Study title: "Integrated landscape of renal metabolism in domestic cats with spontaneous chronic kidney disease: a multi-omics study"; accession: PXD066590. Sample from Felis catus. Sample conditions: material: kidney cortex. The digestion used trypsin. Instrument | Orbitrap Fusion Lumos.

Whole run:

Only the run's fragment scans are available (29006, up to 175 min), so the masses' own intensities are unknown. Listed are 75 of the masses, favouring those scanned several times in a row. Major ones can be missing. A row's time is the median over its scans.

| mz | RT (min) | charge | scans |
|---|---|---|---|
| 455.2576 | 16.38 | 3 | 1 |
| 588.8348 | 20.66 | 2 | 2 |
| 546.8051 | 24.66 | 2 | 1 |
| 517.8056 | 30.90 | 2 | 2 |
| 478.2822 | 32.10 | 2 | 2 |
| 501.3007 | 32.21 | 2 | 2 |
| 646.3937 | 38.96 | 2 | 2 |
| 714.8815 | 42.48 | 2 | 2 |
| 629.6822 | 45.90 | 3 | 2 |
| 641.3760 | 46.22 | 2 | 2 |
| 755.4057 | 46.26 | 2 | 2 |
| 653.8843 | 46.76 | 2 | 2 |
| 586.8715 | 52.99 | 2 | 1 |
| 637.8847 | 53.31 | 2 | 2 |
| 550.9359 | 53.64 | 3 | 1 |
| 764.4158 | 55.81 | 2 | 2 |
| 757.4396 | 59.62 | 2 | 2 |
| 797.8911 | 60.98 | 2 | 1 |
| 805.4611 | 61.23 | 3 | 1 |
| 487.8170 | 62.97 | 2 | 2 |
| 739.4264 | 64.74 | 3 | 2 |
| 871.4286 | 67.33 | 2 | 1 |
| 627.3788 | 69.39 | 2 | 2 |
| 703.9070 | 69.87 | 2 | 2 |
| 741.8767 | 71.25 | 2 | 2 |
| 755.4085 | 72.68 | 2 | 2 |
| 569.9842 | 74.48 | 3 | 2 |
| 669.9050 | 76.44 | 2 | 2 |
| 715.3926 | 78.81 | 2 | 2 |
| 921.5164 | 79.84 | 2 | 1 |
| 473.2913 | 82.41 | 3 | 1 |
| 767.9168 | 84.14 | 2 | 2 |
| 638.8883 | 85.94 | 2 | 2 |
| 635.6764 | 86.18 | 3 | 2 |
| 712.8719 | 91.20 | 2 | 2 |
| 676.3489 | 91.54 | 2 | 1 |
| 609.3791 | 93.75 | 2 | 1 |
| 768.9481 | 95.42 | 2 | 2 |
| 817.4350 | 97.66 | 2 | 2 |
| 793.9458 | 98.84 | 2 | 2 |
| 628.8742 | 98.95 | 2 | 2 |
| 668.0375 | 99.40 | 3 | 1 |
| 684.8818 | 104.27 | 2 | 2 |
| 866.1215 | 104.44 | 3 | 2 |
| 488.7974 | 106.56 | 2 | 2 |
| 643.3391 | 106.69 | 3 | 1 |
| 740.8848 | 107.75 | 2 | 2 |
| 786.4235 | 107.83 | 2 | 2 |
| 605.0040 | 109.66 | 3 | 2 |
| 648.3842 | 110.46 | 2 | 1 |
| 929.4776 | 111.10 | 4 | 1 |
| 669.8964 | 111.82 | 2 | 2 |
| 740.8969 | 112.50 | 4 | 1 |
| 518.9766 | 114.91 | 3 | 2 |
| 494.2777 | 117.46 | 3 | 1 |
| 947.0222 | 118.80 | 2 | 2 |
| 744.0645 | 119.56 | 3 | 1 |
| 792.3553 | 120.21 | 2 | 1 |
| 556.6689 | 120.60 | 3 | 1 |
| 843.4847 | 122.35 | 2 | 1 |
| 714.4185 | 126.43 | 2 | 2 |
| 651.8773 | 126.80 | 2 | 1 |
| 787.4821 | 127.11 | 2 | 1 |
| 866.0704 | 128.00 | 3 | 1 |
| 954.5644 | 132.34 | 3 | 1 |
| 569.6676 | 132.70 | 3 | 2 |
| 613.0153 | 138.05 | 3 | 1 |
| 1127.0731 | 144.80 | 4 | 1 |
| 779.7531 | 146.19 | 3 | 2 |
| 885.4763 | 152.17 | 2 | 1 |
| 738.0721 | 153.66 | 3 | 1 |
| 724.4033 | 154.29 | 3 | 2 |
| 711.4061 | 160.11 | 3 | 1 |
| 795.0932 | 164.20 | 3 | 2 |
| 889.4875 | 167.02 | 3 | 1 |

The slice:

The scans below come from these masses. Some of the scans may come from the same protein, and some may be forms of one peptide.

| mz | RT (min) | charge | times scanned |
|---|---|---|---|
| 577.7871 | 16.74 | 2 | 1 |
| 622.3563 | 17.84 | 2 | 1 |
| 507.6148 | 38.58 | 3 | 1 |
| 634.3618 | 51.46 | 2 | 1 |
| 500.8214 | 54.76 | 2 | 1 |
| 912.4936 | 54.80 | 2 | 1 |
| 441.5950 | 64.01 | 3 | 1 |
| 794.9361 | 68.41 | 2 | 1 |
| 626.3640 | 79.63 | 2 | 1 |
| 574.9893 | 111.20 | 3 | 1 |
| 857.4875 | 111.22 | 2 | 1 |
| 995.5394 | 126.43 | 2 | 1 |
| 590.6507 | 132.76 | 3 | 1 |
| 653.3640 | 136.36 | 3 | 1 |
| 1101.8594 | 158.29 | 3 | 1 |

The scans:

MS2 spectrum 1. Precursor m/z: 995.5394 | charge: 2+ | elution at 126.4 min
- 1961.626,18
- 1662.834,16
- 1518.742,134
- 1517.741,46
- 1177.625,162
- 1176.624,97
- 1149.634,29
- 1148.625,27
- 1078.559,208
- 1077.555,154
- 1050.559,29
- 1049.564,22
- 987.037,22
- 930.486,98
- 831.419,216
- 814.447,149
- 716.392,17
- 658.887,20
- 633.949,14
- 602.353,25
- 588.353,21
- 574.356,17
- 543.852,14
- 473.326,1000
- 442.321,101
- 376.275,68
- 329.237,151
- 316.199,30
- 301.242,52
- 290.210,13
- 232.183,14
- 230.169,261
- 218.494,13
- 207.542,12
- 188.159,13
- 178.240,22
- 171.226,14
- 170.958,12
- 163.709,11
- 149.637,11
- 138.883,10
Best candidate: [TMT6plex]-VLC[Carbamidomethyl]GGDVFVPEDPK[TMT6plex], probability 99%
Peak identities: {"y1 +K[TMT6plex]": 376.28, "y2 +P": 473.33, "y3 +D": 588.35, "y5 +PE": 814.45, "b1 +[TMT6plex]-V": 329.24, "b2 +L": 442.32, "b3 +C[Carbamidomethyl]": 602.35, "b5 +GG": 716.39, "b6 +D": 831.42, "b7 +V": 930.49, "b8 +F": 1077.56, "b9 +V": 1176.62, "b12 +PED": 1517.74, "a1": 301.24, "a3": 574.36, "a8": 1049.56, "a9": 1148.63, "cleaved tag": 230.17, "b8 isotope": 1078.56, "a9 isotope": 1149.63}

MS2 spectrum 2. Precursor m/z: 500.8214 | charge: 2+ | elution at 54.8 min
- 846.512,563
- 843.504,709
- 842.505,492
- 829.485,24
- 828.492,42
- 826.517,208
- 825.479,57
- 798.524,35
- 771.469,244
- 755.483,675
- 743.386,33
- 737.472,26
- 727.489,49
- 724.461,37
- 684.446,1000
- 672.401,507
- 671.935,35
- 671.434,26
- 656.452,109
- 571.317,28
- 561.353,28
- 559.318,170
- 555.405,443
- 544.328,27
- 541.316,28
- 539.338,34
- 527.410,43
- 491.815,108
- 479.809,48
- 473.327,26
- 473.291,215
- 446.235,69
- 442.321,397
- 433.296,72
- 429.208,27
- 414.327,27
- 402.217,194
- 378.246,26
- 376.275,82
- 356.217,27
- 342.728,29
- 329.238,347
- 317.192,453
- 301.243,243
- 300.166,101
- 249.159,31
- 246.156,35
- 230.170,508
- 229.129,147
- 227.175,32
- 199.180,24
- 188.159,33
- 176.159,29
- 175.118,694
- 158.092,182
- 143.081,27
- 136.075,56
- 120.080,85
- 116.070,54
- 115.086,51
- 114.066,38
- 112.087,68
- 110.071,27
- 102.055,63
Best candidate: [TMT6plex]-VLLEAAR, probability 99%
Peak identities: {"y1 +R": 175.12, "y2 +A": 246.16, "y3 +A": 317.19, "y4 +E": 446.24, "y5 +L": 559.32, "y6 +L": 672.40, "b1 +[TMT6plex]-V": 329.24, "b2 +L": 442.32, "b3 +L": 555.41, "b4 +E": 684.45, "b5 +A": 755.48, "b6 +A": 826.52, "y1-NH3": 158.09, "y2-NH3": 229.13, "y3-NH3": 300.17, "y4-NH3": 429.21, "b5-H2O": 737.47, "a1": 301.24, "a2": 414.33, "a3": 527.41, "a4": 656.45, "a5": 727.49, "a6": 798.52, "precursor-H2O 2+": 491.82, "int AA-CO": 115.09, "int AA": 143.08, "int LL-CO": 199.18, "int LL": 227.18, "int LLE": 356.22, "immonium E": 102.06, "immonium R-NH3": 112.09, "cleaved tag": 230.17}

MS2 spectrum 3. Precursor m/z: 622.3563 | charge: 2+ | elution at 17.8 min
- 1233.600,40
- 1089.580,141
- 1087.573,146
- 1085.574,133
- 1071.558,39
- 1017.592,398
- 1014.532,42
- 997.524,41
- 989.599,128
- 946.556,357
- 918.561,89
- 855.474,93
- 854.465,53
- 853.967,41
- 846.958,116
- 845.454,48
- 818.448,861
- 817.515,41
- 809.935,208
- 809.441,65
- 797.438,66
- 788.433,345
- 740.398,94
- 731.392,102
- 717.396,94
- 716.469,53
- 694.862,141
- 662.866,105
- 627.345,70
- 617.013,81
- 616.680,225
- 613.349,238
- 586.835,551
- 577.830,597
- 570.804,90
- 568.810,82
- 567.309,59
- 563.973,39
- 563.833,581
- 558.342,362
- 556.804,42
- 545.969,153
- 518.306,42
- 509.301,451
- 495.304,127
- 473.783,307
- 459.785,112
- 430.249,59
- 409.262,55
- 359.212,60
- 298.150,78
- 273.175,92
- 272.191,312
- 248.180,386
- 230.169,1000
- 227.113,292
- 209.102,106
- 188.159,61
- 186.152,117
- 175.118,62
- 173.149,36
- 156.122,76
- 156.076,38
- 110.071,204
Best candidate: [TMT6plex]-K[TMT6plex]ETEAHA, probability 98%
Peak identities: {"y2 +HA": 227.11, "y3 +A": 298.15, "b2 +[TMT6plex]-K[TMT6plex]E": 716.47, "b3 +T": 817.52, "b4 +E": 946.56, "b4 2+": 473.78, "b5 +A": 1017.59, "b5 2+": 509.30, "b6 2+ +H": 577.83, "y2-H2O": 209.10, "a4": 918.56, "a5": 989.60, "precursor-H2O 2+": 613.35, "immonium H": 110.07, "cleaved tag": 230.17}

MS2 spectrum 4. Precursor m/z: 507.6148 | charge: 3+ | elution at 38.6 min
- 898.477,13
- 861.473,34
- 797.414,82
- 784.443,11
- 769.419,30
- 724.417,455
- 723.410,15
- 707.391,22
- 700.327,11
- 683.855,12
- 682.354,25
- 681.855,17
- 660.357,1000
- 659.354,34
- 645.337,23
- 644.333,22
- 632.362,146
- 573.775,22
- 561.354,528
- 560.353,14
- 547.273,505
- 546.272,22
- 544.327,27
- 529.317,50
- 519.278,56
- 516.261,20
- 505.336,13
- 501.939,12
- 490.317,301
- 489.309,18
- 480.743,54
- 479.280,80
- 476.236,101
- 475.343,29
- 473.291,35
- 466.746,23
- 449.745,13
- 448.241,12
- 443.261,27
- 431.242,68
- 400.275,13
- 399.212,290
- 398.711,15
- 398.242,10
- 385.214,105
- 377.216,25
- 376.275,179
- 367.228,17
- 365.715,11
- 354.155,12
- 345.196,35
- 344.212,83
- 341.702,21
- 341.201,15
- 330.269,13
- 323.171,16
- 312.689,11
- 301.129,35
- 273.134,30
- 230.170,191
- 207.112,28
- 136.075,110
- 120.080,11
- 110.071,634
Best candidate: [TMT6plex]-DMALHYANK[TMT6plex], probability 99%
Peak identities: {"y1 +K[TMT6plex]": 376.28, "y2 +N": 490.32, "y3 +A": 561.35, "y4 +Y": 724.42, "y5 +H": 861.47, "y5 2+": 431.24, "b1 +[TMT6plex]-D": 345.20, "b2 +M": 476.24, "b3 +A": 547.27, "b4 +L": 660.36, "b5 +H": 797.41, "b5 2+": 399.21, "b6 2+ +Y": 480.74, "b7 2+ +A": 516.26, "y2-NH3": 473.29, "y3-NH3": 544.33, "y4-NH3": 707.39, "a2": 448.24, "a3": 519.28, "a4": 632.36, "a5": 769.42, "precursor-NH3 3+": 501.94, "int HY-CO": 273.13, "int HY": 301.13, "immonium H": 110.07, "immonium Y": 136.08, "cleaved tag": 230.17}

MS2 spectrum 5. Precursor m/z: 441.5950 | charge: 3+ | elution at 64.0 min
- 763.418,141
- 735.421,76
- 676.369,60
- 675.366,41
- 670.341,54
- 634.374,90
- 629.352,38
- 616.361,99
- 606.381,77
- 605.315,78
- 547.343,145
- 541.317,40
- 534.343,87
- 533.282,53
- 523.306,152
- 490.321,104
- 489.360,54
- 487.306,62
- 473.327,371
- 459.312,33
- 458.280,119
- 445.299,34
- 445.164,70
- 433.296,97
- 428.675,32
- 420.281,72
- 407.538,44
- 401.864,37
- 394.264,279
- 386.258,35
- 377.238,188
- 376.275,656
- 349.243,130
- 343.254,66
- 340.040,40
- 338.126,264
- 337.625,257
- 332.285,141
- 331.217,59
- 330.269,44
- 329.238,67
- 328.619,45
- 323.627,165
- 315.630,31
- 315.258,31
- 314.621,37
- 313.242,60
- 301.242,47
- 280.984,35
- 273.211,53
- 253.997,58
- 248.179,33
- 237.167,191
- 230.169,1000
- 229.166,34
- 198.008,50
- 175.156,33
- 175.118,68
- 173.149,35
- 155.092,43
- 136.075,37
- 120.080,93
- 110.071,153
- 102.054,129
Best candidate: [TMT6plex]-FLGSESPK[TMT6plex], probability 99%
Peak identities: {"y1 +K[TMT6plex]": 376.28, "y2 +P": 473.33, "y2 2+": 237.17, "b1 +[TMT6plex]-F": 377.24, "b2 +L": 490.32, "b3 +G": 547.34, "b4 +S": 634.37, "b5 +E": 763.42, "b4-H2O": 616.36, "a1": 349.24, "a4": 606.38, "a5": 735.42, "immonium E": 102.05, "immonium F": 120.08, "cleaved tag": 230.17}

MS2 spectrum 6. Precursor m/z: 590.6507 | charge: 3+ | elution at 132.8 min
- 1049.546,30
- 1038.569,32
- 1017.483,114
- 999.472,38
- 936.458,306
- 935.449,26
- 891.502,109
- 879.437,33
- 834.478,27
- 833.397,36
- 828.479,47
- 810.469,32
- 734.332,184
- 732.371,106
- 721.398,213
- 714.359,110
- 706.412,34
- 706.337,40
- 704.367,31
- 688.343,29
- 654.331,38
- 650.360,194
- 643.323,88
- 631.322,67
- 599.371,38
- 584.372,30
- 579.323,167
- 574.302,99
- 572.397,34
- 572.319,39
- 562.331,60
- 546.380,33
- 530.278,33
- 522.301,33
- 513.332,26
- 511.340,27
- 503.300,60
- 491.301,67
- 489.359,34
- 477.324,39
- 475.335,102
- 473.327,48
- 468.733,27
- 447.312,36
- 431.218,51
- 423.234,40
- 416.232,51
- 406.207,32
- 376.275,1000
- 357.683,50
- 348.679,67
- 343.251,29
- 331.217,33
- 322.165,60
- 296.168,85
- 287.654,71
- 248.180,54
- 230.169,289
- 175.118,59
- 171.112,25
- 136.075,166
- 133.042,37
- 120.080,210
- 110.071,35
Best candidate: [TMT6plex]-AN[Deamidated]NTTFGLAAGVFTR, probability 95%
Peak identities: {"y1 +R": 175.12, "y3 +FT": 423.23, "y4 +V": 522.30, "y5 +G": 579.32, "y6 +A": 650.36, "y7 +A": 721.40, "y8 +L": 834.48, "y9 +G": 891.50, "y10 +F": 1038.57, "b2 +[TMT6plex]-AN[Deamidated]": 416.23, "b3 +N": 530.28, "b4 +T": 631.32, "b5 +T": 732.37, "b6 +F": 879.44, "b7 +G": 936.46, "b8 +L": 1049.55, "y3-NH3": 406.21, "y7-NH3": 704.37, "b5-H2O": 714.36, "immonium F": 120.08, "cleaved tag": 230.17}

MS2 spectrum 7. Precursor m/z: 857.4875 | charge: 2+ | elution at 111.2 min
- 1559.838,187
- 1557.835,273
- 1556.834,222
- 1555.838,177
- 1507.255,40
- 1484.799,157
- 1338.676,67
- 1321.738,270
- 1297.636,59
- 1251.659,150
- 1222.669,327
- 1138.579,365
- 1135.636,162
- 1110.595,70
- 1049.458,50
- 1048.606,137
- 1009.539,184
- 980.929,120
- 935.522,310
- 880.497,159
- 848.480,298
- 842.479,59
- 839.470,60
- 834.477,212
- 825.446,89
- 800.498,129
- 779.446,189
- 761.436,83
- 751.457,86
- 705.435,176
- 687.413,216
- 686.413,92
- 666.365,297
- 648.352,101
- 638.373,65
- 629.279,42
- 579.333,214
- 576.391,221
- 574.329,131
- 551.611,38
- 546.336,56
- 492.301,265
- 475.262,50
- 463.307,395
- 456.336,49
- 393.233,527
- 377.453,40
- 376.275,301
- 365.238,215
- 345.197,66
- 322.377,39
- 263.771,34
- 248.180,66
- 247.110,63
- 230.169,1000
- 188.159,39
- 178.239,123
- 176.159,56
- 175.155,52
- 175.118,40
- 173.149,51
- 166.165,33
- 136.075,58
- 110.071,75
Best candidate: [TMT6plex]-YVSSLTEEISK[TMT6plex], probability 99%
Peak identities: {"y1 +K[TMT6plex]": 376.28, "y2 +S": 463.31, "y3 +I": 576.39, "y4 +E": 705.44, "y5 +E": 834.48, "y6 +T": 935.52, "y7 +L": 1048.61, "y8 +S": 1135.64, "y9 +S": 1222.67, "y10 +V": 1321.74, "b1 +[TMT6plex]-Y": 393.23, "b2 +V": 492.30, "b3 +S": 579.33, "b4 +S": 666.37, "b5 +L": 779.45, "b6 +T": 880.50, "b7 +E": 1009.54, "b8 +E": 1138.58, "b9 +I": 1251.66, "b4-H2O": 648.35, "b5-H2O": 761.44, "a1": 365.24, "a4": 638.37, "a5": 751.46, "precursor-H2O 2+": 848.48, "immonium Y": 136.08, "cleaved tag": 230.17}

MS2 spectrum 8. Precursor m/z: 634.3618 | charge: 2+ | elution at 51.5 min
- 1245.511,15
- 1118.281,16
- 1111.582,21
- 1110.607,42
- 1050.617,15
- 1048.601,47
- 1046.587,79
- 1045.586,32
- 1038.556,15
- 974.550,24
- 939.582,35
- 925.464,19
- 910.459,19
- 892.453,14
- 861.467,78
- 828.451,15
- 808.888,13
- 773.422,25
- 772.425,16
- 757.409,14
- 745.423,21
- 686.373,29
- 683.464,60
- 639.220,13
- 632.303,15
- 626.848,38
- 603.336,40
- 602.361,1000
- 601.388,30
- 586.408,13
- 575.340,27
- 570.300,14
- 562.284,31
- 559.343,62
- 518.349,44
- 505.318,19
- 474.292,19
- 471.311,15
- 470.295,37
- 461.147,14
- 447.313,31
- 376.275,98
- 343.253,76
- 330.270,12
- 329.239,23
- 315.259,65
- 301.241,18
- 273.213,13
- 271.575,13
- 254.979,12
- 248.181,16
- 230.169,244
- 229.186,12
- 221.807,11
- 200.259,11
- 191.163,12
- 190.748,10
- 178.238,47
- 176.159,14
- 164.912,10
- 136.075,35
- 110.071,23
Best candidate: [TMT6plex]-IMEM[Oxidation]AAK[TMT6plex], probability 90%
Peak identities: {"y1 +K[TMT6plex]": 376.28, "y2 +A": 447.31, "y3 +A": 518.35, "y6 +MEM[Oxidation]": 925.46, "b1 +[TMT6plex]-I": 343.25, "b2 +M": 474.29, "b3 +E": 603.34, "b6 +M[Oxidation]AA": 892.45, "y4-CH4SO": 601.39, "y6-CH4SO": 861.47, "b4-CH4SO": 686.37, "b5-CH4SO": 757.41, "b6-CH4SO": 828.45, "a1": 315.26, "a3": 575.34, "precursor-CH4SO 2+": 602.36, "cleaved tag": 230.17}

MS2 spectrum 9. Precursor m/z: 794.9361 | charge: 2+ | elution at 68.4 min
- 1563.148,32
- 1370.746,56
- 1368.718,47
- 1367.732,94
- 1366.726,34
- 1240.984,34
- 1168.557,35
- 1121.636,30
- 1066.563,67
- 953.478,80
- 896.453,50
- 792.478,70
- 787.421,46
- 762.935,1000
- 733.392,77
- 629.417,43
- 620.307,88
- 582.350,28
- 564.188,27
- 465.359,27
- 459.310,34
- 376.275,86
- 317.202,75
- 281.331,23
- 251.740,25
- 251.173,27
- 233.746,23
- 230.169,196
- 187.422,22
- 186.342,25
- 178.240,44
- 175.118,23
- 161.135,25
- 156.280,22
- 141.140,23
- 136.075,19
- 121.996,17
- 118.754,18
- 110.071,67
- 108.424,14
Best candidate: [TMT6plex]-SSSEIYGLM[Oxidation]K[TMT6plex], probability 99%
Peak identities: {"y1 +K[TMT6plex]": 376.28, "b1 +[TMT6plex]-S": 317.20, "b4 +SSE": 620.31, "b5 +I": 733.39, "b6 +Y": 896.45, "b7 +G": 953.48, "b8 +L": 1066.56, "y2-CH4SO": 459.31, "y4-CH4SO": 629.42, "y5-CH4SO": 792.48, "y8-CH4SO": 1121.64, "precursor-CH4SO 2+": 762.94, "immonium Y": 136.08, "cleaved tag": 230.17}

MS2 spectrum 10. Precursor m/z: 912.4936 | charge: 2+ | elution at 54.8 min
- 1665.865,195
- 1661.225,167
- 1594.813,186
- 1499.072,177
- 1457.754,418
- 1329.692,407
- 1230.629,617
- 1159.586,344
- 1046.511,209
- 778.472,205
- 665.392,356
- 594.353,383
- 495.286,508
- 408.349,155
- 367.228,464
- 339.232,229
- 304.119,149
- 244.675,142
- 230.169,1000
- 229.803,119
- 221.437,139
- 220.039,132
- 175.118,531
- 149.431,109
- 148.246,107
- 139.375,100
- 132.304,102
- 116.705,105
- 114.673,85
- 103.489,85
Best candidate: [TMT6plex]-HQVALGLIESEQDR, probability 90%
Peak identities: {"y1 +R": 175.12, "y9": 1046.51, "y10 +L": 1159.59, "y11 +A": 1230.63, "y12 +V": 1329.69, "y13 +Q": 1457.75, "b1 +[TMT6plex]-H": 367.23, "b2 +Q": 495.29, "b3 +V": 594.35, "b4 +A": 665.39, "b5 +L": 778.47, "a1": 339.23, "cleaved tag": 230.17}

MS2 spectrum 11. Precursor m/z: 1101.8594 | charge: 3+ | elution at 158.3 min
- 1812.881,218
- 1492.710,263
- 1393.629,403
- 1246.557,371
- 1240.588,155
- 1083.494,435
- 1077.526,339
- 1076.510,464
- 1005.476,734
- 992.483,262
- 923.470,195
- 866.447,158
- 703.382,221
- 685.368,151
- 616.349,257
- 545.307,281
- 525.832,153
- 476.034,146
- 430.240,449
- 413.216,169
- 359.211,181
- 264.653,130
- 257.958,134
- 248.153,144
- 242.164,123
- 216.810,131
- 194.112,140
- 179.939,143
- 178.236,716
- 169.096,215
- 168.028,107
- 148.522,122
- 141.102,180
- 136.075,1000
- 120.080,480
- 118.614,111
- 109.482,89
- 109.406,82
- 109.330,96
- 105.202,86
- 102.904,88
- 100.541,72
Best candidate: [TMT6plex]-EVGTSYGC[Carbamidomethyl]YFVPAFSGLYAPYWEPSAR, probability 90%
Peak identities: {"y4": 430.24, "y8": 1005.48, "y9 +A": 1076.51, "b1 +[TMT6plex]-E": 359.21, "b4 +VGT": 616.35, "b5 +S": 703.38, "b6 +Y": 866.45, "b7 +G": 923.47, "b8 +C[Carbamidomethyl]": 1083.49, "b9 +Y": 1246.56, "b10 +F": 1393.63, "b11 +V": 1492.71, "y4-NH3": 413.22, "b5-H2O": 685.37, "int PA-CO": 141.10, "int PA": 169.10, "immonium F": 120.08, "immonium Y": 136.08}

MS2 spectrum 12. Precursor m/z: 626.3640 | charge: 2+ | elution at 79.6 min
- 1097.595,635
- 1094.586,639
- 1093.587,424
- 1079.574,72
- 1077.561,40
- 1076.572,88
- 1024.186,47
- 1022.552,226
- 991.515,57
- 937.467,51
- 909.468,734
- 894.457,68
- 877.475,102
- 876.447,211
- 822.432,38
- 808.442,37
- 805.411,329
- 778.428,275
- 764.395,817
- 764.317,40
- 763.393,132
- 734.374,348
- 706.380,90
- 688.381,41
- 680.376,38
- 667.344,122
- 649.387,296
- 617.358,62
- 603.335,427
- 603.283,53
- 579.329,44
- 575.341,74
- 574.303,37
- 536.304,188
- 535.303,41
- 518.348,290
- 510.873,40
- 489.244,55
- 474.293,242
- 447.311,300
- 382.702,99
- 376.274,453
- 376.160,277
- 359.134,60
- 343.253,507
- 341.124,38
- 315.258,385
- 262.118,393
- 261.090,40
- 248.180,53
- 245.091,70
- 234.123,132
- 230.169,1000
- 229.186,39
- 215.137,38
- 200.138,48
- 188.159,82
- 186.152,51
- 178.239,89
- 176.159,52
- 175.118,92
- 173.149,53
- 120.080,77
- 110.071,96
Against scan 8, this peptide measures about 16.00 Da lighter. Shared peaks include that scan's b1, b2, b3, y1, y2 and y3. Moved by the same mass: scan 8's b6 to 876.45, y6 to 909.47.
Best candidate: [TMT6plex]-IMEMAAK[TMT6plex], probability 99%
Peak identities: {"y1 +K[TMT6plex]": 376.27, "y2 +A": 447.31, "y3 +A": 518.35, "y4 +M": 649.39, "y5 +E": 778.43, "y6 +M": 909.47, "b1 +[TMT6plex]-I": 343.25, "b2 +M": 474.29, "b3 +E": 603.34, "b4 +M": 734.37, "b5 +A": 805.41, "b6 +A": 876.45, "a1": 315.26, "a3": 575.34, "a4": 706.38, "precursor-H2O 2+": 617.36, "int ME": 261.09, "cleaved tag": 230.17}

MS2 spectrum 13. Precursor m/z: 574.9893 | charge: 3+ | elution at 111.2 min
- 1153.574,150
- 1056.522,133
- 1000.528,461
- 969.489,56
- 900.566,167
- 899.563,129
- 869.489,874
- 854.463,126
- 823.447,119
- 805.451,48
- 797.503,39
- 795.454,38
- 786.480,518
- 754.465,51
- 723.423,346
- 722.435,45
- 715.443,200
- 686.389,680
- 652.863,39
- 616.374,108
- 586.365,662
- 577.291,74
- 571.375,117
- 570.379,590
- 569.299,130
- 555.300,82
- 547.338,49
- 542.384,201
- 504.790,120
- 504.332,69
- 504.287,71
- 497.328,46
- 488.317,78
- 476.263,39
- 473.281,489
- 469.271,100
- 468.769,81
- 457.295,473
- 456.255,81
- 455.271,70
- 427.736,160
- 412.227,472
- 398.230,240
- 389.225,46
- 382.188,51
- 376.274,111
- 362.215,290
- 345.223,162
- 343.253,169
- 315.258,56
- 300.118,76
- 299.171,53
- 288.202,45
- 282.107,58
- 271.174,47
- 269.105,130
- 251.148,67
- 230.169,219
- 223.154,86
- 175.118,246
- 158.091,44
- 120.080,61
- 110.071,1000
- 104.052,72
Best candidate: [TMT6plex]-LNLPSDMHIQGLR, probability 99%
Peak identities: {"y1 +R": 175.12, "y2 +L": 288.20, "y3 +G": 345.22, "y4 +Q": 473.28, "y5 +I": 586.37, "y6 +H": 723.42, "y6 2+": 362.22, "y7 +M": 854.46, "y7 2+": 427.74, "y8 +D": 969.49, "y9 +S": 1056.52, "y10 +P": 1153.57, "y10 2+": 577.29, "b1 +[TMT6plex]-L": 343.25, "b2 +N": 457.30, "b3 +L": 570.38, "b5 +PS": 754.47, "b6 +D": 869.49, "b7 +M": 1000.53, "b8 2+ +H": 569.30, "y1-NH3": 158.09, "y2-NH3": 271.17, "y4-H2O": 455.27, "y4-NH3": 456.26, "a1": 315.26, "a3": 542.38, "int HI-CO": 223.15, "int HI": 251.15, "int MH": 269.11, "int PSD-H2O": 282.11, "int IQG": 299.17, "int PSD": 300.12, "int MHI": 382.19, "immonium M": 104.05, "immonium H": 110.07, "cleaved tag": 230.17}

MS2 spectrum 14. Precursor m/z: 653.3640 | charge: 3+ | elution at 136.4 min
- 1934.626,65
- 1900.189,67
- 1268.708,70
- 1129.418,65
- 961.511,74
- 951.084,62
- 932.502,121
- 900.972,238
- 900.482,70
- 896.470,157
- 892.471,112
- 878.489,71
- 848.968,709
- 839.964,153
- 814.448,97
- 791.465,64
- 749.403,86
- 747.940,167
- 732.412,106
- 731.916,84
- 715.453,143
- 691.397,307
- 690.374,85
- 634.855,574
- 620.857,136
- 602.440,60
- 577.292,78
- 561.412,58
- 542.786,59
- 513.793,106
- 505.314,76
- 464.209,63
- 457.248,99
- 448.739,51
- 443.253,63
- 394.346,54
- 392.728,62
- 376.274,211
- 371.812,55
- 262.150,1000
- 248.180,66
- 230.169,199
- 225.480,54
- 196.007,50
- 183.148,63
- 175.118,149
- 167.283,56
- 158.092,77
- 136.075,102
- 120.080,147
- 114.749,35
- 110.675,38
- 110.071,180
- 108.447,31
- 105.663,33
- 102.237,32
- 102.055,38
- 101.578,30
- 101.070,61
Best candidate: [TMT6plex]-ATRPEELLELLSDSR, probability 99%
Peak identities: {"y1 +R": 175.12, "y2 +S": 262.15, "y4 +SD": 464.21, "y5 +L": 577.29, "y6 +L": 690.37, "y8 +LE": 932.50, "b5 2+": 392.73, "b6 2+ +E": 457.25, "b7 2+ +L": 513.79, "b9 +LE": 1268.71, "b9 2+": 634.86, "b10 2+ +L": 691.40, "b11 2+ +L": 747.94, "b13 2+ +SD": 848.97, "y1-NH3": 158.09, "b6-NH3": 896.47, "b6-NH3 2+": 448.74, "b13-H2O 2+": 839.96, "immonium E": 102.06, "cleaved tag": 230.17}

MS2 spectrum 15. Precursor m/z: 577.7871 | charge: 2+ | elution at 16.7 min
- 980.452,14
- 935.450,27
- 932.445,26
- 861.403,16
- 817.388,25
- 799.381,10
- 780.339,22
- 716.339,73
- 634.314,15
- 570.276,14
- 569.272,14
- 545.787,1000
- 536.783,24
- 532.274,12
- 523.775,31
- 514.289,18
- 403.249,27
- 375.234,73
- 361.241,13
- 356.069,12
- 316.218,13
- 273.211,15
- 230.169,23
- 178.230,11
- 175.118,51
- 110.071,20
Best candidate: [TMT6plex]-NSM[Oxidation]SDTVR, probability 90%
Peak identities: {"y1 +R": 175.12, "y3 +TV": 375.23, "b5": 780.34, "b7 +TV": 980.45, "b5-CH4SO": 716.34, "b6-CH4SO": 817.39, "a1": 316.22, "a2": 403.25, "precursor-CH4SO 2+": 545.79, "precursor-NH3 2+": 569.27, "cleaved tag": 230.17}

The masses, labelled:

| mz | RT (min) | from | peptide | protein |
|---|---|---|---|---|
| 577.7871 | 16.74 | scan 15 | [TMT6plex]-NSM[Oxidation]SDTVR | LMAN1 |
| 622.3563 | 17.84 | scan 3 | [TMT6plex]-K[TMT6plex]ETEAHA | CA12 |
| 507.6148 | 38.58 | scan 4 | [TMT6plex]-DMALHYANK[TMT6plex] | CCT8 |
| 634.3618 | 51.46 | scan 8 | [TMT6plex]-IMEM[Oxidation]AAK[TMT6plex] | ALDH9A1 |
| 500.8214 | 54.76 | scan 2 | [TMT6plex]-VLLEAAR | ALDH9A1 |
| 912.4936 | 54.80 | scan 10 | [TMT6plex]-HQVALGLIESEQDR | SCRN2 |
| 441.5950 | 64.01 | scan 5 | [TMT6plex]-FLGSESPK[TMT6plex] | TBRG4 |
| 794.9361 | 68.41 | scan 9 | [TMT6plex]-SSSEIYGLM[Oxidation]K[TMT6plex] | glycerol kinase (A0ABI7YSC8) |
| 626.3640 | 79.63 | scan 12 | [TMT6plex]-IMEMAAK[TMT6plex] | ALDH9A1 |
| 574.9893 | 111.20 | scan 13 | [TMT6plex]-LNLPSDMHIQGLR | CA12 |
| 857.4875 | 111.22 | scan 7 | [TMT6plex]-YVSSLTEEISK[TMT6plex] | LMAN1 |
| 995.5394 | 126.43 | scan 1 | [TMT6plex]-VLC[Carbamidomethyl]GGDVFVPEDPK[TMT6plex] | ALDH9A1 |
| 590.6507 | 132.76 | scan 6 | [TMT6plex]-AN[Deamidated]NTTFGLAAGVFTR | ALDH9A1 |
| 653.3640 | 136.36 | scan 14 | [TMT6plex]-ATRPEELLELLSDSR | TBRG4 |
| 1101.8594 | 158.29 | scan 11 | [TMT6plex]-EVGTSYGC[Carbamidomethyl]YFVPAFSGLYAPYWEPSAR | glycerol kinase (A0ABI7YSC8) |

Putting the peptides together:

- Scans 1, 2, 6, 8 and 12: 4 peptides of Aldehyde dehydrogenase domain-containing protein (ALDH9A1, A0ABI7W1M2). These scans cover residues 100-106, 264-270, 377-390 and 436-450 of its 518 residues.
- Scans 3 and 13: 2 peptides of Carbonic anhydrase (CA12, A0ABI7ZJ38). These scans cover residues 97-109 and 348-354 of its 354 residues.
- Scans 5 and 14: 2 peptides of FAST kinase domain-containing protein 4 (TBRG4, A0ABI7XE59). These scans cover residues 80-94 and 438-445 of its 630 residues.
- Scans 7 and 15: 2 peptides of L-type lectin-like domain-containing protein (LMAN1, A0ABI7XWC2). These scans cover residues 370-380 and 416-423 of its 611 residues.
- Scans 9 and 11: 2 peptides of glycerol kinase (GK, A0ABI7YSC8). These scans cover residues 263-272 and 411-437 of its 613 residues.